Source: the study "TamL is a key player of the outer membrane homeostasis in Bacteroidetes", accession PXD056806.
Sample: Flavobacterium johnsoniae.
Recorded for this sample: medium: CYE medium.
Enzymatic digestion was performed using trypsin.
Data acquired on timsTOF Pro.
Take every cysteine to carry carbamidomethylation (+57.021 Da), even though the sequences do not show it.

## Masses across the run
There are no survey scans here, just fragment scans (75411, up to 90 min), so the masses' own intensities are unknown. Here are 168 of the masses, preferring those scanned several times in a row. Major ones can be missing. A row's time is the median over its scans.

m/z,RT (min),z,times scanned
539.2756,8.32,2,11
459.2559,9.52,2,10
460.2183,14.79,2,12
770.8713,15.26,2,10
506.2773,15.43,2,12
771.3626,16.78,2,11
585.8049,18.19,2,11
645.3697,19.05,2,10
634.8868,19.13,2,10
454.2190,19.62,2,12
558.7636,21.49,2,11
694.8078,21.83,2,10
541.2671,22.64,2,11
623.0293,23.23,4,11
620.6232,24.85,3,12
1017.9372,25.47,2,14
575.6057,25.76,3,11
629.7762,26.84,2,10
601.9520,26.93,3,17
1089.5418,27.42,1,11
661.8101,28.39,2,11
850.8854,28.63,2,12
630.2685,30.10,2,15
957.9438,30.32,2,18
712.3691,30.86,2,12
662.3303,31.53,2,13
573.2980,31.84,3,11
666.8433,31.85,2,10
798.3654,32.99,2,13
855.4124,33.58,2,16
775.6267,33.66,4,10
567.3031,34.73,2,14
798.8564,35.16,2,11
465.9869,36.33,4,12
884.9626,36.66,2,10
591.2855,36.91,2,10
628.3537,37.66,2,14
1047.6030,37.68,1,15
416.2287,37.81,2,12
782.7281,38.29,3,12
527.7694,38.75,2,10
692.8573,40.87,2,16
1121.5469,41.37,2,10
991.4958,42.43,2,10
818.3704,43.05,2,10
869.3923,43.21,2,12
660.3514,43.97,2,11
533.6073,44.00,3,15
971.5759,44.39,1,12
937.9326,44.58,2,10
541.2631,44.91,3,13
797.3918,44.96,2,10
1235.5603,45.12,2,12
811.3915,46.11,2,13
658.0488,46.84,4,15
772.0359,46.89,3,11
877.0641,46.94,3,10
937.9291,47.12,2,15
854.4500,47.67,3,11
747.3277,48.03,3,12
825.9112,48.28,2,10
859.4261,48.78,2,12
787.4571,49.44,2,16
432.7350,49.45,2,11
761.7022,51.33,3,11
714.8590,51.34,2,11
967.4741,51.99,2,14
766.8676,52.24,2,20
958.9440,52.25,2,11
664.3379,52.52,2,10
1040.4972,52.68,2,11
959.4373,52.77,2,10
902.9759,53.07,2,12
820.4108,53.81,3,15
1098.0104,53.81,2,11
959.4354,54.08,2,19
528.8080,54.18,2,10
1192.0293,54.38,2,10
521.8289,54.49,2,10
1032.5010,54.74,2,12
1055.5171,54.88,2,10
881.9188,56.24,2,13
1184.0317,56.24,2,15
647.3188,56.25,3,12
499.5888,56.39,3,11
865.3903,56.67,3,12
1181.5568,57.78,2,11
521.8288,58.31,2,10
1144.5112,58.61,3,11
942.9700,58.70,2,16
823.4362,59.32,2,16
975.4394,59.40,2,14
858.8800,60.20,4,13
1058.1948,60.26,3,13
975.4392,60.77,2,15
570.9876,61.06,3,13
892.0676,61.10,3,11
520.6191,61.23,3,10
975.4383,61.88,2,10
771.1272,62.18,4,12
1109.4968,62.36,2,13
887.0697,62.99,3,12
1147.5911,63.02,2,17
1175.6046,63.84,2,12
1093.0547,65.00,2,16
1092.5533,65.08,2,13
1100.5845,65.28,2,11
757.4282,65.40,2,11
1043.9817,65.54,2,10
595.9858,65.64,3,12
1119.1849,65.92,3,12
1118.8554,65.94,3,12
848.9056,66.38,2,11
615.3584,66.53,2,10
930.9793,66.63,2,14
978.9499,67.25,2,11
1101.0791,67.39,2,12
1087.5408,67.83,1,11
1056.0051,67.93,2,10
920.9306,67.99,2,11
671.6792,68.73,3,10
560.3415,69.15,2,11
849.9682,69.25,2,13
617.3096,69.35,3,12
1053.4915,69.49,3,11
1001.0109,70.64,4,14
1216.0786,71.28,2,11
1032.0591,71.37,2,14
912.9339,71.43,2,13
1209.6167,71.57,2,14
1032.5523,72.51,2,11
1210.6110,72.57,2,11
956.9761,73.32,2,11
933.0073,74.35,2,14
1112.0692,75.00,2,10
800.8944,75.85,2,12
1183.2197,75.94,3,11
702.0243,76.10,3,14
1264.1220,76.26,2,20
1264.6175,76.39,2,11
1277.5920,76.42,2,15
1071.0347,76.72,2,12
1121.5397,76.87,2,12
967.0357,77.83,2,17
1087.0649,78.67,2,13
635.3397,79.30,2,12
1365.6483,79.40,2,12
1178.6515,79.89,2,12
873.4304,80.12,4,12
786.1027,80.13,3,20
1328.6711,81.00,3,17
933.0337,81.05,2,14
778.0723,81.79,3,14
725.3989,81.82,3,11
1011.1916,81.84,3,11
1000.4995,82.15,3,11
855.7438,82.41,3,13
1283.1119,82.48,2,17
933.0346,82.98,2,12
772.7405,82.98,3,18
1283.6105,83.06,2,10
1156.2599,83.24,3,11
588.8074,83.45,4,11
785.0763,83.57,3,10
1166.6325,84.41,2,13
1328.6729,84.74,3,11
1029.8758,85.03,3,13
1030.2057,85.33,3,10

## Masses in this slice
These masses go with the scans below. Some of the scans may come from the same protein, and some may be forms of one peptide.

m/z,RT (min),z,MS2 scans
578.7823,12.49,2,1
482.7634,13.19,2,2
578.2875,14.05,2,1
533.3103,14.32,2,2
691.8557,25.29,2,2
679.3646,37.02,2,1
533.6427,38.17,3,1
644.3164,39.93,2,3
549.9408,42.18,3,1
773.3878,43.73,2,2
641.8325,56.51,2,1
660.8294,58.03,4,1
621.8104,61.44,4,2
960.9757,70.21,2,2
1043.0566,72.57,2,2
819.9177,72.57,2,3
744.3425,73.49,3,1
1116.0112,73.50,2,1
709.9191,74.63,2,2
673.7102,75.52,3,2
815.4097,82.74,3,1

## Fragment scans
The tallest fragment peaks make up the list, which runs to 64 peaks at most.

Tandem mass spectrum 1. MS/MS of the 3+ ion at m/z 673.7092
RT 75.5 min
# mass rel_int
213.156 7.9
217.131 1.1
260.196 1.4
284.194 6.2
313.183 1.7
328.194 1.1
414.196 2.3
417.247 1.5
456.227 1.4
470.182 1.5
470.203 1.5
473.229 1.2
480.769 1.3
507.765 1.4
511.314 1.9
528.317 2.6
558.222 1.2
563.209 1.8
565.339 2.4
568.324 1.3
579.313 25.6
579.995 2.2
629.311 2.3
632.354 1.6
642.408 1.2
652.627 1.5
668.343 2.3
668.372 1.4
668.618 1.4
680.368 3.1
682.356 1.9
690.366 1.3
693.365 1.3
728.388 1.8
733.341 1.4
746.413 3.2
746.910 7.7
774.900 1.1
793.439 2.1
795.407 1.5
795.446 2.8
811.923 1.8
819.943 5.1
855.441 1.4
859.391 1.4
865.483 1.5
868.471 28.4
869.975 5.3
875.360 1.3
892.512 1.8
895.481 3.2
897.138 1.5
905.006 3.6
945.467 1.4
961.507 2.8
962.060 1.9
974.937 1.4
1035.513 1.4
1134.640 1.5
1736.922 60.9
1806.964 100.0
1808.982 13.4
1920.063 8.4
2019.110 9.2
Peak identities: y2 +LK = 260.20 | y5 +AAY = 565.34 | y6 +D = 680.37 | y7 +L = 793.44 | y8 +V = 892.51 | y10 +NK = 1134.64 | y11++ +E = 632.35 | y13++ +ID = 746.41 | y14++ +F = 819.94 | y15++ +P = 868.47 | y15+++ = 579.31 | y16 +A = 1806.96 | y17 +L = 1920.06 | b2 +VL = 213.16 | b3 +A = 284.19 | b5 +PF = 528.32 | y16-NH3++ = 895.48 | p = 2019.11
Candidate sequences: {"VLAPFIDENKVLDAAYLK": "very strong, 99%"}

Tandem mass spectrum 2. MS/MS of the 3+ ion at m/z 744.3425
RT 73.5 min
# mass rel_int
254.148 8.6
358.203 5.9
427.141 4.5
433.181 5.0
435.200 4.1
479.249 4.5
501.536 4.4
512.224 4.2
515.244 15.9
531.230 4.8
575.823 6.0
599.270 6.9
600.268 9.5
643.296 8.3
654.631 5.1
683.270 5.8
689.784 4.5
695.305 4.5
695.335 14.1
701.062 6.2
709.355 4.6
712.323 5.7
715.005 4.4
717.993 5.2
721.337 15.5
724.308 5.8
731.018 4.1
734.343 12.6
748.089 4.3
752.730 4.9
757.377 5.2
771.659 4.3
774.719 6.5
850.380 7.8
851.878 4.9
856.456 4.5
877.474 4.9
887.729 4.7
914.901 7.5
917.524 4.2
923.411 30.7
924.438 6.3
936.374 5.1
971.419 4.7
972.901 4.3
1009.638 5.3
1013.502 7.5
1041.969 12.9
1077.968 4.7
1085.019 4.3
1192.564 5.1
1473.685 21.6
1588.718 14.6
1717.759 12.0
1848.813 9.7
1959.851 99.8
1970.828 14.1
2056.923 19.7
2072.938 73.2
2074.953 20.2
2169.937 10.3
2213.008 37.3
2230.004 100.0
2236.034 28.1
Peak identities: y6 = 695.34 | y10++ = 599.27 | y12 +YL = 1473.69 | y13 +D = 1588.72 | y15++ +EQ = 923.41 | y16 +N = 1959.85 | y17 +L = 2072.94 | b5 = 515.24 | b6 +Q = 643.30 | y3-H2O = 358.20 | y14-NH3++ = 850.38 | y15-NH3++ = 914.90 | y16-H2O++ = 971.42 | b3-H2O = 254.15
Candidate sequences: {"ASLNEQDYLHSFMSTMTQK": "strong, 90%"}

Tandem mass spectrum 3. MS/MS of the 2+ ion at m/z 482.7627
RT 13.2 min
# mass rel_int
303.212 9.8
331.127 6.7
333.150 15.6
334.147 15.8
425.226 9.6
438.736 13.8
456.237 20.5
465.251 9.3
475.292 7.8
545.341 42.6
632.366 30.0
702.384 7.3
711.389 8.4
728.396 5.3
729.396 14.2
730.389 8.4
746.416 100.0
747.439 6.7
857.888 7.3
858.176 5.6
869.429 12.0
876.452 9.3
Peak identities: y2 +KR = 303.21 | y4 +EL = 545.34 | y5 +S = 632.37 | y6 +N = 746.42 | b3 +AFN = 333.15 | y6-H2O = 728.40 | y6-NH3 = 729.40 | y7-NH3 = 876.45 | y7-NH3++ = 438.74
Candidate sequences: {"AFNSELKR": "very strong, 99%"}

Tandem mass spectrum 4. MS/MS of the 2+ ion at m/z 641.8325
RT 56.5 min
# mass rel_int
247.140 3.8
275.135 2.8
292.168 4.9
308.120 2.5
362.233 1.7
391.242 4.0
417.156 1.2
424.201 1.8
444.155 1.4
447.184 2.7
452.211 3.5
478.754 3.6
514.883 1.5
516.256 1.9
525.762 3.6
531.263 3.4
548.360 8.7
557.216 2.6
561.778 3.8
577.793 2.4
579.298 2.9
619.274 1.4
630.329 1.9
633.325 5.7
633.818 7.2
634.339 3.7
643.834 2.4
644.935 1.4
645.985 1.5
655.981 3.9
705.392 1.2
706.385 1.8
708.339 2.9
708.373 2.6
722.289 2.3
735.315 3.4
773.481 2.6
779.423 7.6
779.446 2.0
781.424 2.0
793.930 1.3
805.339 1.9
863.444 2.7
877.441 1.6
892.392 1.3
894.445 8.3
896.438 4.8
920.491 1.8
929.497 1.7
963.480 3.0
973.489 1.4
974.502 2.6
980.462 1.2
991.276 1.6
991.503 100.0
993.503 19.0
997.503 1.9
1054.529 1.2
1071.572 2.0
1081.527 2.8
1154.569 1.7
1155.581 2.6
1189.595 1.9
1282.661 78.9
Peak identities: y4 = 548.36 | y5 +C = 708.37 | y6 +A = 779.42 | y7 +D = 894.45 | y8 +P = 991.50 | y9 +Y = 1154.57 | y9++ = 577.79 | b2 +KY = 292.17 | b6 = 735.32 | y7-NH3 = 877.44 | y8-H2O = 973.49 | b2-NH3 = 275.14 | p-NH3++ = 633.33 | p = 1282.66 | int PDAC = 444.16
Candidate sequences: {"KYPDACLLFR": "very strong, 99%"}

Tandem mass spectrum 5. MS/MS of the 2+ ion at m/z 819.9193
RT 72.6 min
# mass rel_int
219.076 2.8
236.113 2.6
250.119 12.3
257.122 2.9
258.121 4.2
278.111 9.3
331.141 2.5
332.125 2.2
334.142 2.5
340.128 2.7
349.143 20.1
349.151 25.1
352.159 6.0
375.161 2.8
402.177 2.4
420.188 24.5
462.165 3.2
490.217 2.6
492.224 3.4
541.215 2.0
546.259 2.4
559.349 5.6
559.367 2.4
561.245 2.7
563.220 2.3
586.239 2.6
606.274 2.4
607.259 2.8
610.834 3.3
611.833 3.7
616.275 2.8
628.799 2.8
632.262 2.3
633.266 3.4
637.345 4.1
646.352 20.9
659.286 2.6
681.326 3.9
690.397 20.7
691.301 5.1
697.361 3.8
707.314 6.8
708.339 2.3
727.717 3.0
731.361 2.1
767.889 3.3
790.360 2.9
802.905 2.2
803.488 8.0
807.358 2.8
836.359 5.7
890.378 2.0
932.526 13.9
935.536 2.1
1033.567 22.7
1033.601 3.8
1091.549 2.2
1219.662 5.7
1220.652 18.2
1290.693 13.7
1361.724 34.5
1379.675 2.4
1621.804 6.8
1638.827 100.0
Peak identities: y5 = 559.35 | y6 +M = 690.40 | y7 +L = 803.49 | y8 +E = 932.53 | y9 +T = 1033.57 | y10 +W = 1219.66 | y11 +A = 1290.69 | y12 +A = 1361.72 | b2 +NY = 278.11 | b3 +A = 349.15 | b4 +A = 420.19 | b5 +W = 606.27 | b6 +T = 707.31 | b7 +E = 836.36 | y11-NH3++ = 637.35 | b3-H2O = 331.14 | b3-NH3 = 332.13 | b4-H2O = 402.18 | a2 = 250.12 | p = 1638.83 | int YAAW = 492.22
Candidate sequences: {"NYAAWTELMNGLKK": "very strong, 99%"}

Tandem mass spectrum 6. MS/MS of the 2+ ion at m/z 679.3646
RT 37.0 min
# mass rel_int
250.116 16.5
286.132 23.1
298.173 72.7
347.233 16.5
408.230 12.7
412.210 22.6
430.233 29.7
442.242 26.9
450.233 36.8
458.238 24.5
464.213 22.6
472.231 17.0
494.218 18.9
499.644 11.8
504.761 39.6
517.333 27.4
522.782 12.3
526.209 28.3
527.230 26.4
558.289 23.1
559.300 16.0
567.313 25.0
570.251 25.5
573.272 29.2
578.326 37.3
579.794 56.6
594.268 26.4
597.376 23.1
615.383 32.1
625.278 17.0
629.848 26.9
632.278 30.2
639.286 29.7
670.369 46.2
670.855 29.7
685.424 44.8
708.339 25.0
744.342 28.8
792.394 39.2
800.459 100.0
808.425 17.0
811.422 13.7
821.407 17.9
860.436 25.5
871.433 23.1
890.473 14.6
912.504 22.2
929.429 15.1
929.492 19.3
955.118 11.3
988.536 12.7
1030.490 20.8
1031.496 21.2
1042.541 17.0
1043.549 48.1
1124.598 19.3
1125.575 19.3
Peak identities: y3 +ISK = 347.23 | y5 +VA = 517.33 | y7 +AP = 685.42 | y8 +D = 800.46 | y10 +NQ = 1042.54 | y11++ +L = 578.33 | b4 = 430.23 | b5 +Q = 558.29 | b7 +DA = 744.34 | b11 = 1124.60 | b3-H2O = 298.17 | p-H2O++ = 670.37 | p-NH3++ = 670.86
Candidate sequences: {"TTLNQDAPVAISK": "strong, 90%"}

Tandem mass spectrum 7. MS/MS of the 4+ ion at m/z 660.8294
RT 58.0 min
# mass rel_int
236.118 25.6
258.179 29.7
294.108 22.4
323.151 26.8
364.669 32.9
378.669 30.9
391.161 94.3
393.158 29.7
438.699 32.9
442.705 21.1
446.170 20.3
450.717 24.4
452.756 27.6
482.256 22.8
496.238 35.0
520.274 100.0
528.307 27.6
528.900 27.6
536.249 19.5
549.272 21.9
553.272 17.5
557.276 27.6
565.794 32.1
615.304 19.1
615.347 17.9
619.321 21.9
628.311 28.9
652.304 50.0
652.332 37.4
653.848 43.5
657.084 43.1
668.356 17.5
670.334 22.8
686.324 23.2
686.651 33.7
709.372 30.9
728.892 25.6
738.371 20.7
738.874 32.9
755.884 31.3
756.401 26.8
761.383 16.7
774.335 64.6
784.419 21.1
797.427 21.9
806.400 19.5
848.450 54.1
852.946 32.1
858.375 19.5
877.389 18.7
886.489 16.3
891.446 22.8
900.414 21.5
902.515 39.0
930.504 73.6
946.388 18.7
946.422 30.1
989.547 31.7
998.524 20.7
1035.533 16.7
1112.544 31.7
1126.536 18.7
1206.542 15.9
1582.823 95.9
Peak identities: y11++ = 653.85 | y18++ = 998.52 | b7++ = 323.15 | b8 +E = 774.34 | b10 +TA = 946.42 | b8-H2O++ = 378.67
Candidate sequences: {"RGAGSDTETALAGFPHHSINTYLPK": "weak, 60%"}

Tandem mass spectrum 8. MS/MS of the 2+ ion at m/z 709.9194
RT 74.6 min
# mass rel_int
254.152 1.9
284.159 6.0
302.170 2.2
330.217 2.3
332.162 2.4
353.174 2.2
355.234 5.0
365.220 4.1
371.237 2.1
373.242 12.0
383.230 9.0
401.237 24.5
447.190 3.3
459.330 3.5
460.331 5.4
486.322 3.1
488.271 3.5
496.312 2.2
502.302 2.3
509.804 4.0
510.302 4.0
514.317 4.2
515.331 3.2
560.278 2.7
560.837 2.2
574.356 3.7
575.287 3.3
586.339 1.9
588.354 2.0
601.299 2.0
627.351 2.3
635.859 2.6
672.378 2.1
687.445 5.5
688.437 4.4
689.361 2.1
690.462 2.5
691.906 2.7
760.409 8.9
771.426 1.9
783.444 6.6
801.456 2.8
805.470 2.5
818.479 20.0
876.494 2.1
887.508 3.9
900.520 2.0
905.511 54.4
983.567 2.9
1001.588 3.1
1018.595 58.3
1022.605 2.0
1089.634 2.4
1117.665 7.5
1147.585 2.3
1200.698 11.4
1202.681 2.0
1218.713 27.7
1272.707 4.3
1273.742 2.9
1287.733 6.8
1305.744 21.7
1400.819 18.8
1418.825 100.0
Peak identities: y4 = 459.33 | y5 +D = 574.36 | y6 +I = 687.45 | y7 +M = 818.48 | y8 +S = 905.51 | y9 +I = 1018.60 | y9++ = 509.80 | y10 +V = 1117.67 | y11 +T = 1218.71 | y12 +S = 1305.74 | b3 +LST = 302.17 | b4 +V = 401.24 | y7-NH3 = 801.46 | y8-H2O = 887.51 | y11-H2O = 1200.70 | y12-H2O = 1287.73 | b3-H2O = 284.16 | b4-H2O = 383.23 | b5-H2O = 496.31 | a4 = 373.24 | p = 1418.83 | int ISM = 332.16 | int SMID = 447.19 | y9++ 13C = 510.30
Candidate sequences: {"LSTVISMIDKLAK": "very strong, 99%"}

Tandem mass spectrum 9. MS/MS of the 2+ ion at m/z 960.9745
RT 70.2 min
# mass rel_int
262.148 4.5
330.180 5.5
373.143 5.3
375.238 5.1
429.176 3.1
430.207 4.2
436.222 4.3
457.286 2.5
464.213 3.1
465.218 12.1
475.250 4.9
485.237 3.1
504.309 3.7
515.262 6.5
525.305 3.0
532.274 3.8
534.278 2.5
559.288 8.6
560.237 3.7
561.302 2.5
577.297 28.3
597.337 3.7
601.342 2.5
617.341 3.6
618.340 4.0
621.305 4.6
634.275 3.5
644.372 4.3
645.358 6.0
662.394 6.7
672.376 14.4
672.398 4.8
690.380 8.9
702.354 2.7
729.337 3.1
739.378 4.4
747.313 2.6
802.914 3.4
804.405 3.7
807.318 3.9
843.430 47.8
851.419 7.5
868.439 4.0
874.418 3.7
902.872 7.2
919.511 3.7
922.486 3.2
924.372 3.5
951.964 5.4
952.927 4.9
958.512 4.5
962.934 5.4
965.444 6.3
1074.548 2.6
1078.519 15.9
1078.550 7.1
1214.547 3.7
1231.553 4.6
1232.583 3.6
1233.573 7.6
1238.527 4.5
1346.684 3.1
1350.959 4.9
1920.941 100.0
Peak identities: y2 +SR = 262.15 | y3 +I = 375.24 | y5 +NQ = 617.34 | y7 +PE = 843.43 | y10 +CDI = 1231.55 | y13++ +FII = 802.91 | b5 = 464.21 | b6 +I = 577.30 | b7 +I = 690.38 | b9 +CD = 965.44 | b10 +I = 1078.52 | y10-NH3 = 1214.55 | b6-H2O = 559.29 | b7-H2O = 672.38 | a5 = 436.22 | p-H2O++ = 951.96 | p = 1920.94 | int ENQI = 485.24
Candidate sequences: {"AGTSFIICDIPENQISR": "very strong, 99%"}

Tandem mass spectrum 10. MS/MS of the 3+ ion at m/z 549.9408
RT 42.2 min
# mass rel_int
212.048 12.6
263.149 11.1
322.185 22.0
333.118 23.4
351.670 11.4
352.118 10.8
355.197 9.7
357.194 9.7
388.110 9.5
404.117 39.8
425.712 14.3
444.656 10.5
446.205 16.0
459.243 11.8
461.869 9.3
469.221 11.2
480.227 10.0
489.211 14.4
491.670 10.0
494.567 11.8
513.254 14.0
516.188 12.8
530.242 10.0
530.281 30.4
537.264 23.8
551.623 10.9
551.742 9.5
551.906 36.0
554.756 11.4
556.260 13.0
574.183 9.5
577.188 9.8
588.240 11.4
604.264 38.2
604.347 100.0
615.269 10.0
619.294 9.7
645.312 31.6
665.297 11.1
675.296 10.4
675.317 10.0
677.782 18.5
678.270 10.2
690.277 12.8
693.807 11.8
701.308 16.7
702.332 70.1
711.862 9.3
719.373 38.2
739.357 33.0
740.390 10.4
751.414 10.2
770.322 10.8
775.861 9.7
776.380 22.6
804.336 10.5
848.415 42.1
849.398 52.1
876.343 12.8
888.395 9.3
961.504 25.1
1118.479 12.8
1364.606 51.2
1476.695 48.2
Peak identities: y5 = 604.35 | y6 +D = 719.37 | y7 +E = 848.42 | y8 +L = 961.50 | y11 +CDQ = 1364.61 | y12++ +I = 739.36 | int PKM = 357.19
Candidate sequences: {"VAICDQLEDPKMTK": "strong, 90%"}

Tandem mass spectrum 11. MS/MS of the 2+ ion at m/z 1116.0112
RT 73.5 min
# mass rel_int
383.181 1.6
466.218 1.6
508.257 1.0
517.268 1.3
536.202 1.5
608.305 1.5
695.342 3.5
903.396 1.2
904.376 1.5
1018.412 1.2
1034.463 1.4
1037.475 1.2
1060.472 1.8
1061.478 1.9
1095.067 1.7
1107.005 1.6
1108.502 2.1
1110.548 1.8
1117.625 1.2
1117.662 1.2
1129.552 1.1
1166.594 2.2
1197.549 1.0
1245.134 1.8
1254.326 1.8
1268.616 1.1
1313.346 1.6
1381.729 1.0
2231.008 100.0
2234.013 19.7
Peak identities: y5 = 608.31 | y6 +S = 695.34 | y9 +SFM = 1060.47 | y10 +H = 1197.55 | b9 = 1034.46 | b8-H2O = 903.40 | b8-NH3 = 904.38 | p-H2O++ = 1107.01 | p = 2231.01 | y9 13C = 1061.48
Candidate sequences: {"ASLNEQDYLHSFMSTMTQK": "weak, 60%"}

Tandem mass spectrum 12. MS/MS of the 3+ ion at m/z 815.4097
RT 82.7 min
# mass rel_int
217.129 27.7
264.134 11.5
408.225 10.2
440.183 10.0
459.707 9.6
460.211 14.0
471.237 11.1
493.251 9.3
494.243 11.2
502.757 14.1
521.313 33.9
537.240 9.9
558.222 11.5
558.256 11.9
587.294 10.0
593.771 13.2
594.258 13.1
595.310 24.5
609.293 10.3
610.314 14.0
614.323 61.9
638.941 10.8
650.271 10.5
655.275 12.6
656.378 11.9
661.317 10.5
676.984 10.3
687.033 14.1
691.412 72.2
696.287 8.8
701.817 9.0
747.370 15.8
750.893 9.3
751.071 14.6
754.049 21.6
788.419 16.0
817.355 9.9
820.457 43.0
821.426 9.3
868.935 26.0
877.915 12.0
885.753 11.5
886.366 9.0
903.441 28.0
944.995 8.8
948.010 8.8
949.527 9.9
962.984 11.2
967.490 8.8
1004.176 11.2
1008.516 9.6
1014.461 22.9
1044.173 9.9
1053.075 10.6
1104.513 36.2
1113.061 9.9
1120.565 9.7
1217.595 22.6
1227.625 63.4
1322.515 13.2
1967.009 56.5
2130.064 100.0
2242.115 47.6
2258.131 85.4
Peak identities: y3 +FNK = 408.23 | y4 +L = 521.31 | y6 +GL = 691.41 | y7 +E = 820.46 | y10++ +PFY = 614.32 | y16 = 1967.01 | y17 +Y = 2130.06 | y18 +Q = 2258.13 | b9 = 1104.51 | b10 +L = 1217.60 | b10++ = 609.29 | y18-H2O++ = 1120.57 | int FYE = 440.18 | int PFYEG = 594.26
Candidate sequences: {"SVQYDLFHNLPFYEGLLFNK": "strong, 90%"}

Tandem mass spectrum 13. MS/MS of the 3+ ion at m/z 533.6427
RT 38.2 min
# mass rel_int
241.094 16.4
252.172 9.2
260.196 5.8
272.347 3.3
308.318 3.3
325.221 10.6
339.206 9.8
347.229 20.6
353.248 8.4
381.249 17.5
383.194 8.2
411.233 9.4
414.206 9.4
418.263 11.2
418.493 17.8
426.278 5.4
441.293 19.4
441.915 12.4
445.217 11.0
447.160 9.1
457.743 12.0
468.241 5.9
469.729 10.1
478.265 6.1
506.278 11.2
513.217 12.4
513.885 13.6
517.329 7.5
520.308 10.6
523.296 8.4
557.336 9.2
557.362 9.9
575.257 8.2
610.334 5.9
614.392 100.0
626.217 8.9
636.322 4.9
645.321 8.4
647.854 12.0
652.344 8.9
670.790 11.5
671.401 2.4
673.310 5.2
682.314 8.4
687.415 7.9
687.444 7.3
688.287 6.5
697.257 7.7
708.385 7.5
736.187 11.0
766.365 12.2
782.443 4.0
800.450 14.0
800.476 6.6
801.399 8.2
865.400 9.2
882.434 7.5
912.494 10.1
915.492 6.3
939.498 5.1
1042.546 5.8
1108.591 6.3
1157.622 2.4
Relative to scan 6, the neutral mass is about 241.19 Da heavier. Shared peaks include scan 6's y3, y5, y8 and y10.
Peak identities: y3 +ISK = 347.23 | y4 +A = 418.26 | y5 +V = 517.33 | y6 +P = 614.39 | y8 +DA = 800.45 | y10 +NQ = 1042.55 | b5 = 557.36 | b6 +N = 671.40 | b8++ +QD = 457.74 | b3-H2O = 325.22 | b4-H2O = 426.28 | b7-NH3 = 782.44 | int PVAI = 381.25
Candidate sequences: {"IKTTLNQDAPVAISK": "very strong, 99%"}

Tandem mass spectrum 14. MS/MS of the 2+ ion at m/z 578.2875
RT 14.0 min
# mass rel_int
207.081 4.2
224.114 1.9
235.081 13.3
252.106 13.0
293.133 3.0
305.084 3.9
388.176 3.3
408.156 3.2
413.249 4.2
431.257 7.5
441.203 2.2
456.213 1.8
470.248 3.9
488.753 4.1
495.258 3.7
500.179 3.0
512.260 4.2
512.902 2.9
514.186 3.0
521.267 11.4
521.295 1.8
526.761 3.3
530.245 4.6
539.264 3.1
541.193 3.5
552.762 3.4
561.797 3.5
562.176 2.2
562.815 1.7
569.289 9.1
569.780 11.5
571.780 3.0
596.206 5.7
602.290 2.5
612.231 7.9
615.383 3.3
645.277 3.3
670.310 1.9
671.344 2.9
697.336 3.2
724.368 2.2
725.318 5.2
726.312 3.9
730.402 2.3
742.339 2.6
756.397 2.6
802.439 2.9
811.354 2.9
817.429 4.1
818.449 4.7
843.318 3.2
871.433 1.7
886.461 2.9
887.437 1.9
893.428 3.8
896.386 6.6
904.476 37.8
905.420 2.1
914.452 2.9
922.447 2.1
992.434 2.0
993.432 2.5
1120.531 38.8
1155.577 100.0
Peak identities: y4 = 431.26 | y6 +AL = 615.38 | y7 +D = 730.40 | y8 +S = 817.43 | y9 +S = 904.48 | y10++ +H = 521.27 | b2 +NH = 252.11 | b5 +SSD = 541.19 | b6 +A = 612.23 | b7 +L = 725.32 | b9 +NG = 896.39 | y4-H2O = 413.25 | y9-H2O = 886.46 | y9-NH3 = 887.44 | y10-H2O++ = 512.26 | b2-NH3 = 235.08 | b4-H2O = 408.16 | b10-NH3 = 992.43 | a2 = 224.11 | p-H2O++ = 569.29 | p-NH3++ = 569.78 | b10-NH3 13C = 993.43
Candidate sequences: {"NHSSDALNGIK": "very strong, 99%"}

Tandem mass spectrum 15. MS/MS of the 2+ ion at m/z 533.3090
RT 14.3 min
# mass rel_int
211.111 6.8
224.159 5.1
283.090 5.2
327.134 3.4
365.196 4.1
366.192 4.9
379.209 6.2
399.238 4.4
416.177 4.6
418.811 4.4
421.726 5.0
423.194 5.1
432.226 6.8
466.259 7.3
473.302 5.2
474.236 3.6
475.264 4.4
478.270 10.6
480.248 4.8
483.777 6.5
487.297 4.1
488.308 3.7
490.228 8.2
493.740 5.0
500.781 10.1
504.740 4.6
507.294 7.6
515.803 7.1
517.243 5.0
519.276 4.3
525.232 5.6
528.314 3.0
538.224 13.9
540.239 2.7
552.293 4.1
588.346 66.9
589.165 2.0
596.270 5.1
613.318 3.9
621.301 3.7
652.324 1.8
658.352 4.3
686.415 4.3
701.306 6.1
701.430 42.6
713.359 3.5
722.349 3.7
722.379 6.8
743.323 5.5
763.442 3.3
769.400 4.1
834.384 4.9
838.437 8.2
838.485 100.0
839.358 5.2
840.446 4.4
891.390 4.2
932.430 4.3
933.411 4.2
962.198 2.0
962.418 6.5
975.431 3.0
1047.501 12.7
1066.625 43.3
Peak identities: y4 = 487.30 | y5 +T = 588.35 | y6 +I = 701.43 | y7 +H = 838.49 | y8++ +Q = 483.78 | b3 +VQH = 365.20 | b4 +I = 478.27 | b7 +TAI = 763.44 | y3-NH3 = 399.24 | y8-NH3++ = 475.26 | b2-NH3 = 211.11 | int QHI = 379.21
Candidate sequences: {"VQHITAIQR": "very strong, 99%"}

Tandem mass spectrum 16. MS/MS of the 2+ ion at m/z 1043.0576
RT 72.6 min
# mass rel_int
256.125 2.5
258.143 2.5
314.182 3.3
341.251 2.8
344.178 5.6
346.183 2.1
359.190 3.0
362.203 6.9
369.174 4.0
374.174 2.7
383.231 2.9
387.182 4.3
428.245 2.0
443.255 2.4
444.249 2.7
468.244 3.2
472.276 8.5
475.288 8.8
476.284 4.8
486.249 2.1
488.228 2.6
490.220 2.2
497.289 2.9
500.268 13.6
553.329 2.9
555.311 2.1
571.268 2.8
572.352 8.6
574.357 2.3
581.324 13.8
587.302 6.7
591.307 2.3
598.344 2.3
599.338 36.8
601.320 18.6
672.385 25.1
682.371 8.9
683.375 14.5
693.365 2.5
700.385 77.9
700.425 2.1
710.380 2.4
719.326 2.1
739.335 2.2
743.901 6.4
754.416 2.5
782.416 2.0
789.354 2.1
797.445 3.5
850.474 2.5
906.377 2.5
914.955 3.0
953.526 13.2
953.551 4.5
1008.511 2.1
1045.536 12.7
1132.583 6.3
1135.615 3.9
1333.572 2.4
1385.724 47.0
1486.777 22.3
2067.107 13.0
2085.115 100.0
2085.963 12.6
Peak identities: y3 +QSK = 362.20 | y4 +L = 475.29 | y5 +V = 574.36 | y9 = 1045.54 | y10 +S = 1132.58 | y13 +PGV = 1385.72 | y13++ = 693.37 | y14 +T = 1486.78 | y14++ = 743.90 | b3 +GVT = 258.14 | b4 +E = 387.18 | b5 +L = 500.27 | b6 +V = 599.34 | b7 +T = 700.39 | b8 +P = 797.45 | b10 +GV = 953.53 | b4-H2O = 369.17 | b6-H2O = 581.32 | b7-H2O = 682.37 | b12-H2O = 1135.62 | a4 = 359.19 | a5 = 472.28 | p = 2085.12 | int TEL = 344.18
Candidate sequences: {"GVTELVTPGVSLNDEVLQSK": "very strong, 99%"}

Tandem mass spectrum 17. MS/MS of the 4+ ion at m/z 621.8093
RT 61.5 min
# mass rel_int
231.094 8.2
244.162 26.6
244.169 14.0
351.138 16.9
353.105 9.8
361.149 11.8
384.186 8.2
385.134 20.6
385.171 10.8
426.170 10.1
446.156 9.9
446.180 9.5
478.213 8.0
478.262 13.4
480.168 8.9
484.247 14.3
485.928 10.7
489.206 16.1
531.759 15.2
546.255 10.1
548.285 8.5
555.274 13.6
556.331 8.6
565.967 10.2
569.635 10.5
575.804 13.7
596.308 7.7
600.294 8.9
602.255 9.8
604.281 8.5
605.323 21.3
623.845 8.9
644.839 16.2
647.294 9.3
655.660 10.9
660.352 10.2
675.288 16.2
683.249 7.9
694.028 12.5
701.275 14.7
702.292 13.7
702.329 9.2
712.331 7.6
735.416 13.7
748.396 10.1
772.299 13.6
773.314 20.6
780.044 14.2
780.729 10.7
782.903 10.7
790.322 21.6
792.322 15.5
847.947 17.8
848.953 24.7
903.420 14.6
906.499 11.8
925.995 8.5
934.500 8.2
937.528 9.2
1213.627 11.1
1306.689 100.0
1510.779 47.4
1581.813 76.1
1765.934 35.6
Peak identities: y2 +PK = 244.17 | y6 = 735.42 | y10++ = 605.32 | y11 +P = 1306.69 | y13 +GF = 1510.78 | y14 +A = 1581.81 | y15++ +L = 847.95 | y16 +A = 1765.93 | b9 = 790.32 | b10 +L = 903.42 | b17+++ = 546.26 | b23+++ = 780.04 | y10-H2O++ = 596.31 | y11-H2O++ = 644.84 | y14-NH3++ = 782.90 | b8-H2O = 701.28 | b9-H2O = 772.30
Candidate sequences: {"GAGSDTETALAGFPHHSINTYLPK": "strong, 90%"}

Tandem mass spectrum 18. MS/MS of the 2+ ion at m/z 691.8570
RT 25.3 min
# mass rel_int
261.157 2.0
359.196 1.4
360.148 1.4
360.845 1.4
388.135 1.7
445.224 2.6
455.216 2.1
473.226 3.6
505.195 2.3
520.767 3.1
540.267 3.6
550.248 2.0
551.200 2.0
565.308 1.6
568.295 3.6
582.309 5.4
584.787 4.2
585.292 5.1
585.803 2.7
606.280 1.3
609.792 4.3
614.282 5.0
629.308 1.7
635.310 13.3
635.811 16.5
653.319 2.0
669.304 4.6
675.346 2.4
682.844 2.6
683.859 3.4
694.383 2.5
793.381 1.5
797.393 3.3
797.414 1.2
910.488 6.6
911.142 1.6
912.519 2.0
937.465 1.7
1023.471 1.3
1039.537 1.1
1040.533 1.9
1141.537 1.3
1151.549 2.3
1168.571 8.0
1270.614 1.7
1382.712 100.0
Peak identities: y4 = 540.27 | y5 +E = 669.30 | y6 +K = 797.41 | y7 +L = 910.49 | y8 +E = 1039.54 | y9 +E = 1168.57 | y9++ = 584.79 | y10++ +T = 635.31 | b4 = 473.23 | y3-H2O = 359.20 | y9-NH3 = 1151.55 | b4-H2O = 455.22 | b5-H2O = 568.30 | b10-H2O++ = 609.79 | p-H2O++ = 682.84 | p = 1382.71 | int KEYE = 550.25 | y9++ 13C = 585.29 | y10++ 13C = 635.81
Candidate sequences: {"ITEELKEYETK": "very strong, 99%"}

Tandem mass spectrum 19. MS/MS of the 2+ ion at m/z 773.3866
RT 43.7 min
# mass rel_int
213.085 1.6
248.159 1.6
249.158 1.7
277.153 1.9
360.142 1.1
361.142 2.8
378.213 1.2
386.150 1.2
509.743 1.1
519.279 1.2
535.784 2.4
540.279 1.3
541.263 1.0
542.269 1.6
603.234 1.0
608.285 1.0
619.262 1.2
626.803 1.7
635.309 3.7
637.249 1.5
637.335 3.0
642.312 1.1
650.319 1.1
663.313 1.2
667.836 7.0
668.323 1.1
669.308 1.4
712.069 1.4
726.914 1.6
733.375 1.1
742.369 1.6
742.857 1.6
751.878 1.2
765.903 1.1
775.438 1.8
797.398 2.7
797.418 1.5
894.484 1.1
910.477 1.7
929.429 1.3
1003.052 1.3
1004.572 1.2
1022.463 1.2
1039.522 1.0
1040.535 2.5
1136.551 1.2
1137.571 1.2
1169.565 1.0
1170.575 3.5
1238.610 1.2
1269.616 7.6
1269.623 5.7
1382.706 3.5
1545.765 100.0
Against scan 18, this peptide measures about 163.06 Da heavier. Recurring here: scan 18's y5, y6, y7, y8 and y10++.
Peak identities: y2 +TK = 248.16 | y5 +EYE = 669.31 | y6 +K = 797.40 | y7 +L = 910.48 | y8 +E = 1039.52 | y10 +TE = 1269.62 | y10++ = 635.31 | y11 +I = 1382.71 | b2 +YI = 277.15 | b9 = 1169.57 | y10-NH3++ = 626.80 | a2 = 249.16 | p = 1545.77
Candidate sequences: {"YITEELKEYETK": "strong, 90%"}

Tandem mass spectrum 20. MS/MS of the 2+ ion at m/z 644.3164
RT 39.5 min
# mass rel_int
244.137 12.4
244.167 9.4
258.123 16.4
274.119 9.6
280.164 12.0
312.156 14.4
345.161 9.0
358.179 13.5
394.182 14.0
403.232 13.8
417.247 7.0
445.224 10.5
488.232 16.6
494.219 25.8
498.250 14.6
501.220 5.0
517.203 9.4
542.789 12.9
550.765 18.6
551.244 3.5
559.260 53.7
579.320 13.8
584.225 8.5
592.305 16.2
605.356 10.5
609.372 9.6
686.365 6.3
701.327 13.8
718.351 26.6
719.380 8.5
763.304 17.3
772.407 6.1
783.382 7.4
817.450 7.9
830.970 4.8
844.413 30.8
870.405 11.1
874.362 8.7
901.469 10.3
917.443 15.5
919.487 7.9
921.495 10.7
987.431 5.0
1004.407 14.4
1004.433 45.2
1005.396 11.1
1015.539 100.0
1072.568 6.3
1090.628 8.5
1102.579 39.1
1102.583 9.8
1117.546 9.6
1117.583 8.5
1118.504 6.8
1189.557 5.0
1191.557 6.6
Against scan 10, this peptide measures about 360.18 Da lighter. Moved by the same mass: that scan's y5 to 244.17 (y2 here), y7 to 488.23 (y4 here), y11 to 1004.43 (y8 here).
Peak identities: y2 +PK = 244.17 | y4 +ED = 488.23 | y7 +DQL = 844.41 | y8 +C = 1004.43 | y9 +I = 1117.55 | b5 = 559.26 | y8-NH3 = 987.43 | y8-NH3++ = 494.22 | b7-NH3 = 783.38
Candidate sequences: {"VAICDQLEDPK": "very strong, 99%"}

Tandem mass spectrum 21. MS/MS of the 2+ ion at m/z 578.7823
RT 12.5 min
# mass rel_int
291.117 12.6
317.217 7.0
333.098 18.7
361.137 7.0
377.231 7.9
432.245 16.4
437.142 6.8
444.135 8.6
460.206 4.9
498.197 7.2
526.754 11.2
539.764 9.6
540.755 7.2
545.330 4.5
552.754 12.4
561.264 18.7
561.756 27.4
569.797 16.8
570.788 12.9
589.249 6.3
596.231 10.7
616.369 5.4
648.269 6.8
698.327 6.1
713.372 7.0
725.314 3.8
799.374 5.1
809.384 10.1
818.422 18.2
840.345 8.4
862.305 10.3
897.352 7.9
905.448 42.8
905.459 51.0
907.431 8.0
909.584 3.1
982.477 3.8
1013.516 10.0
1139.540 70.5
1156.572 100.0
Against scan 14, the neutral mass is about 0.99 Da heavier. Recurring here: that scan's b7. Shifted by that mass: scan 14's y4 to 432.25, y6 to 616.37, y8 to 818.42, y9 to 905.46.
Peak identities: y3 +GIK = 317.22 | y4 +N[+0.9840] = 432.25 | y5 +L = 545.33 | y6 +A = 616.37 | y8 +SD = 818.42 | y9 +S = 905.46 | b7 = 725.31 | b8 +N[+0.9840] = 840.35 | b9 +G = 897.35 | y7-H2O = 713.37 | int SSDA = 361.14
Candidate sequences: {"NHSSDALN[+0.9840]GIK": "very strong, 99%"}

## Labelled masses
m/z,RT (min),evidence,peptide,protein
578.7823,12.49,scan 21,NHSSDALN[+0.9840]GIK,mutS
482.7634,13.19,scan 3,AFNSELKR,ftsX
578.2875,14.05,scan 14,NHSSDALNGIK,mutS
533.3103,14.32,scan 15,VQHITAIQR,mutS
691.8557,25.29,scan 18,ITEELKEYETK,mutS
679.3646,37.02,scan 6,TTLNQDAPVAISK,mutS
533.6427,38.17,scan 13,IKTTLNQDAPVAISK,mutS
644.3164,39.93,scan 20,VAICDQLEDPK,mutS
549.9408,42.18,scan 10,VAICDQLEDPKMTK,mutS
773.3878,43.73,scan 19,YITEELKEYETK,mutS
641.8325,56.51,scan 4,KYPDACLLFR,mutS
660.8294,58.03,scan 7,RGAGSDTETALAGFPHHSINTYLPK (uncertain),"mutS, if the peptide is right"
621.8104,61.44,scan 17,GAGSDTETALAGFPHHSINTYLPK,mutS
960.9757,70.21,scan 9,AGTSFIICDIPENQISR,"RND family efflux transporter, MFP subunit (A0A1M5UNT3)"
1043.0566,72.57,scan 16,GVTELVTPGVSLNDEVLQSK,mutS
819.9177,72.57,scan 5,NYAAWTELMNGLKK,Exporter of the RND superfamily-like protein (A5FME4)
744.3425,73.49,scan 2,ASLNEQDYLHSFMSTMTQK,Methyl-accepting chemotaxis protein (A0A1M5SLD1)
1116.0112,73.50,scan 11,ASLNEQDYLHSFMSTMTQK (uncertain),"Methyl-accepting chemotaxis protein (A0A1M5SLD1), if the peptide is right"
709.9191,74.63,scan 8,LSTVISMIDKLAK,rpsT
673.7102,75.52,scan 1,VLAPFIDENKVLDAAYLK,Exporter of the RND superfamily-like protein (A5FME4)
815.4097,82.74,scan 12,SVQYDLFHNLPFYEGLLFNK,Exporter of the RND superfamily-like protein (A5FME4)

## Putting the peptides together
- Scans 1, 5 and 12: 3 peptides of Exporter of the RND superfamily-like protein (Fjoh_0581, A5FME4). These scans cover residues 90-103 and 129-166 of its 788 residues.
- Scans 4, 6, 10, 13, 14, 15, 16, 17, 18, 19, 20 and 21: 11 peptides of DNA mismatch repair protein MutS (mutS, A5FJ63). These scans cover residues 23-32, 59-82, 90-103, 109-128, 253-261, 410-424, 504-515 and 806-816 of its 868 residues. Scan 7 may belong here too.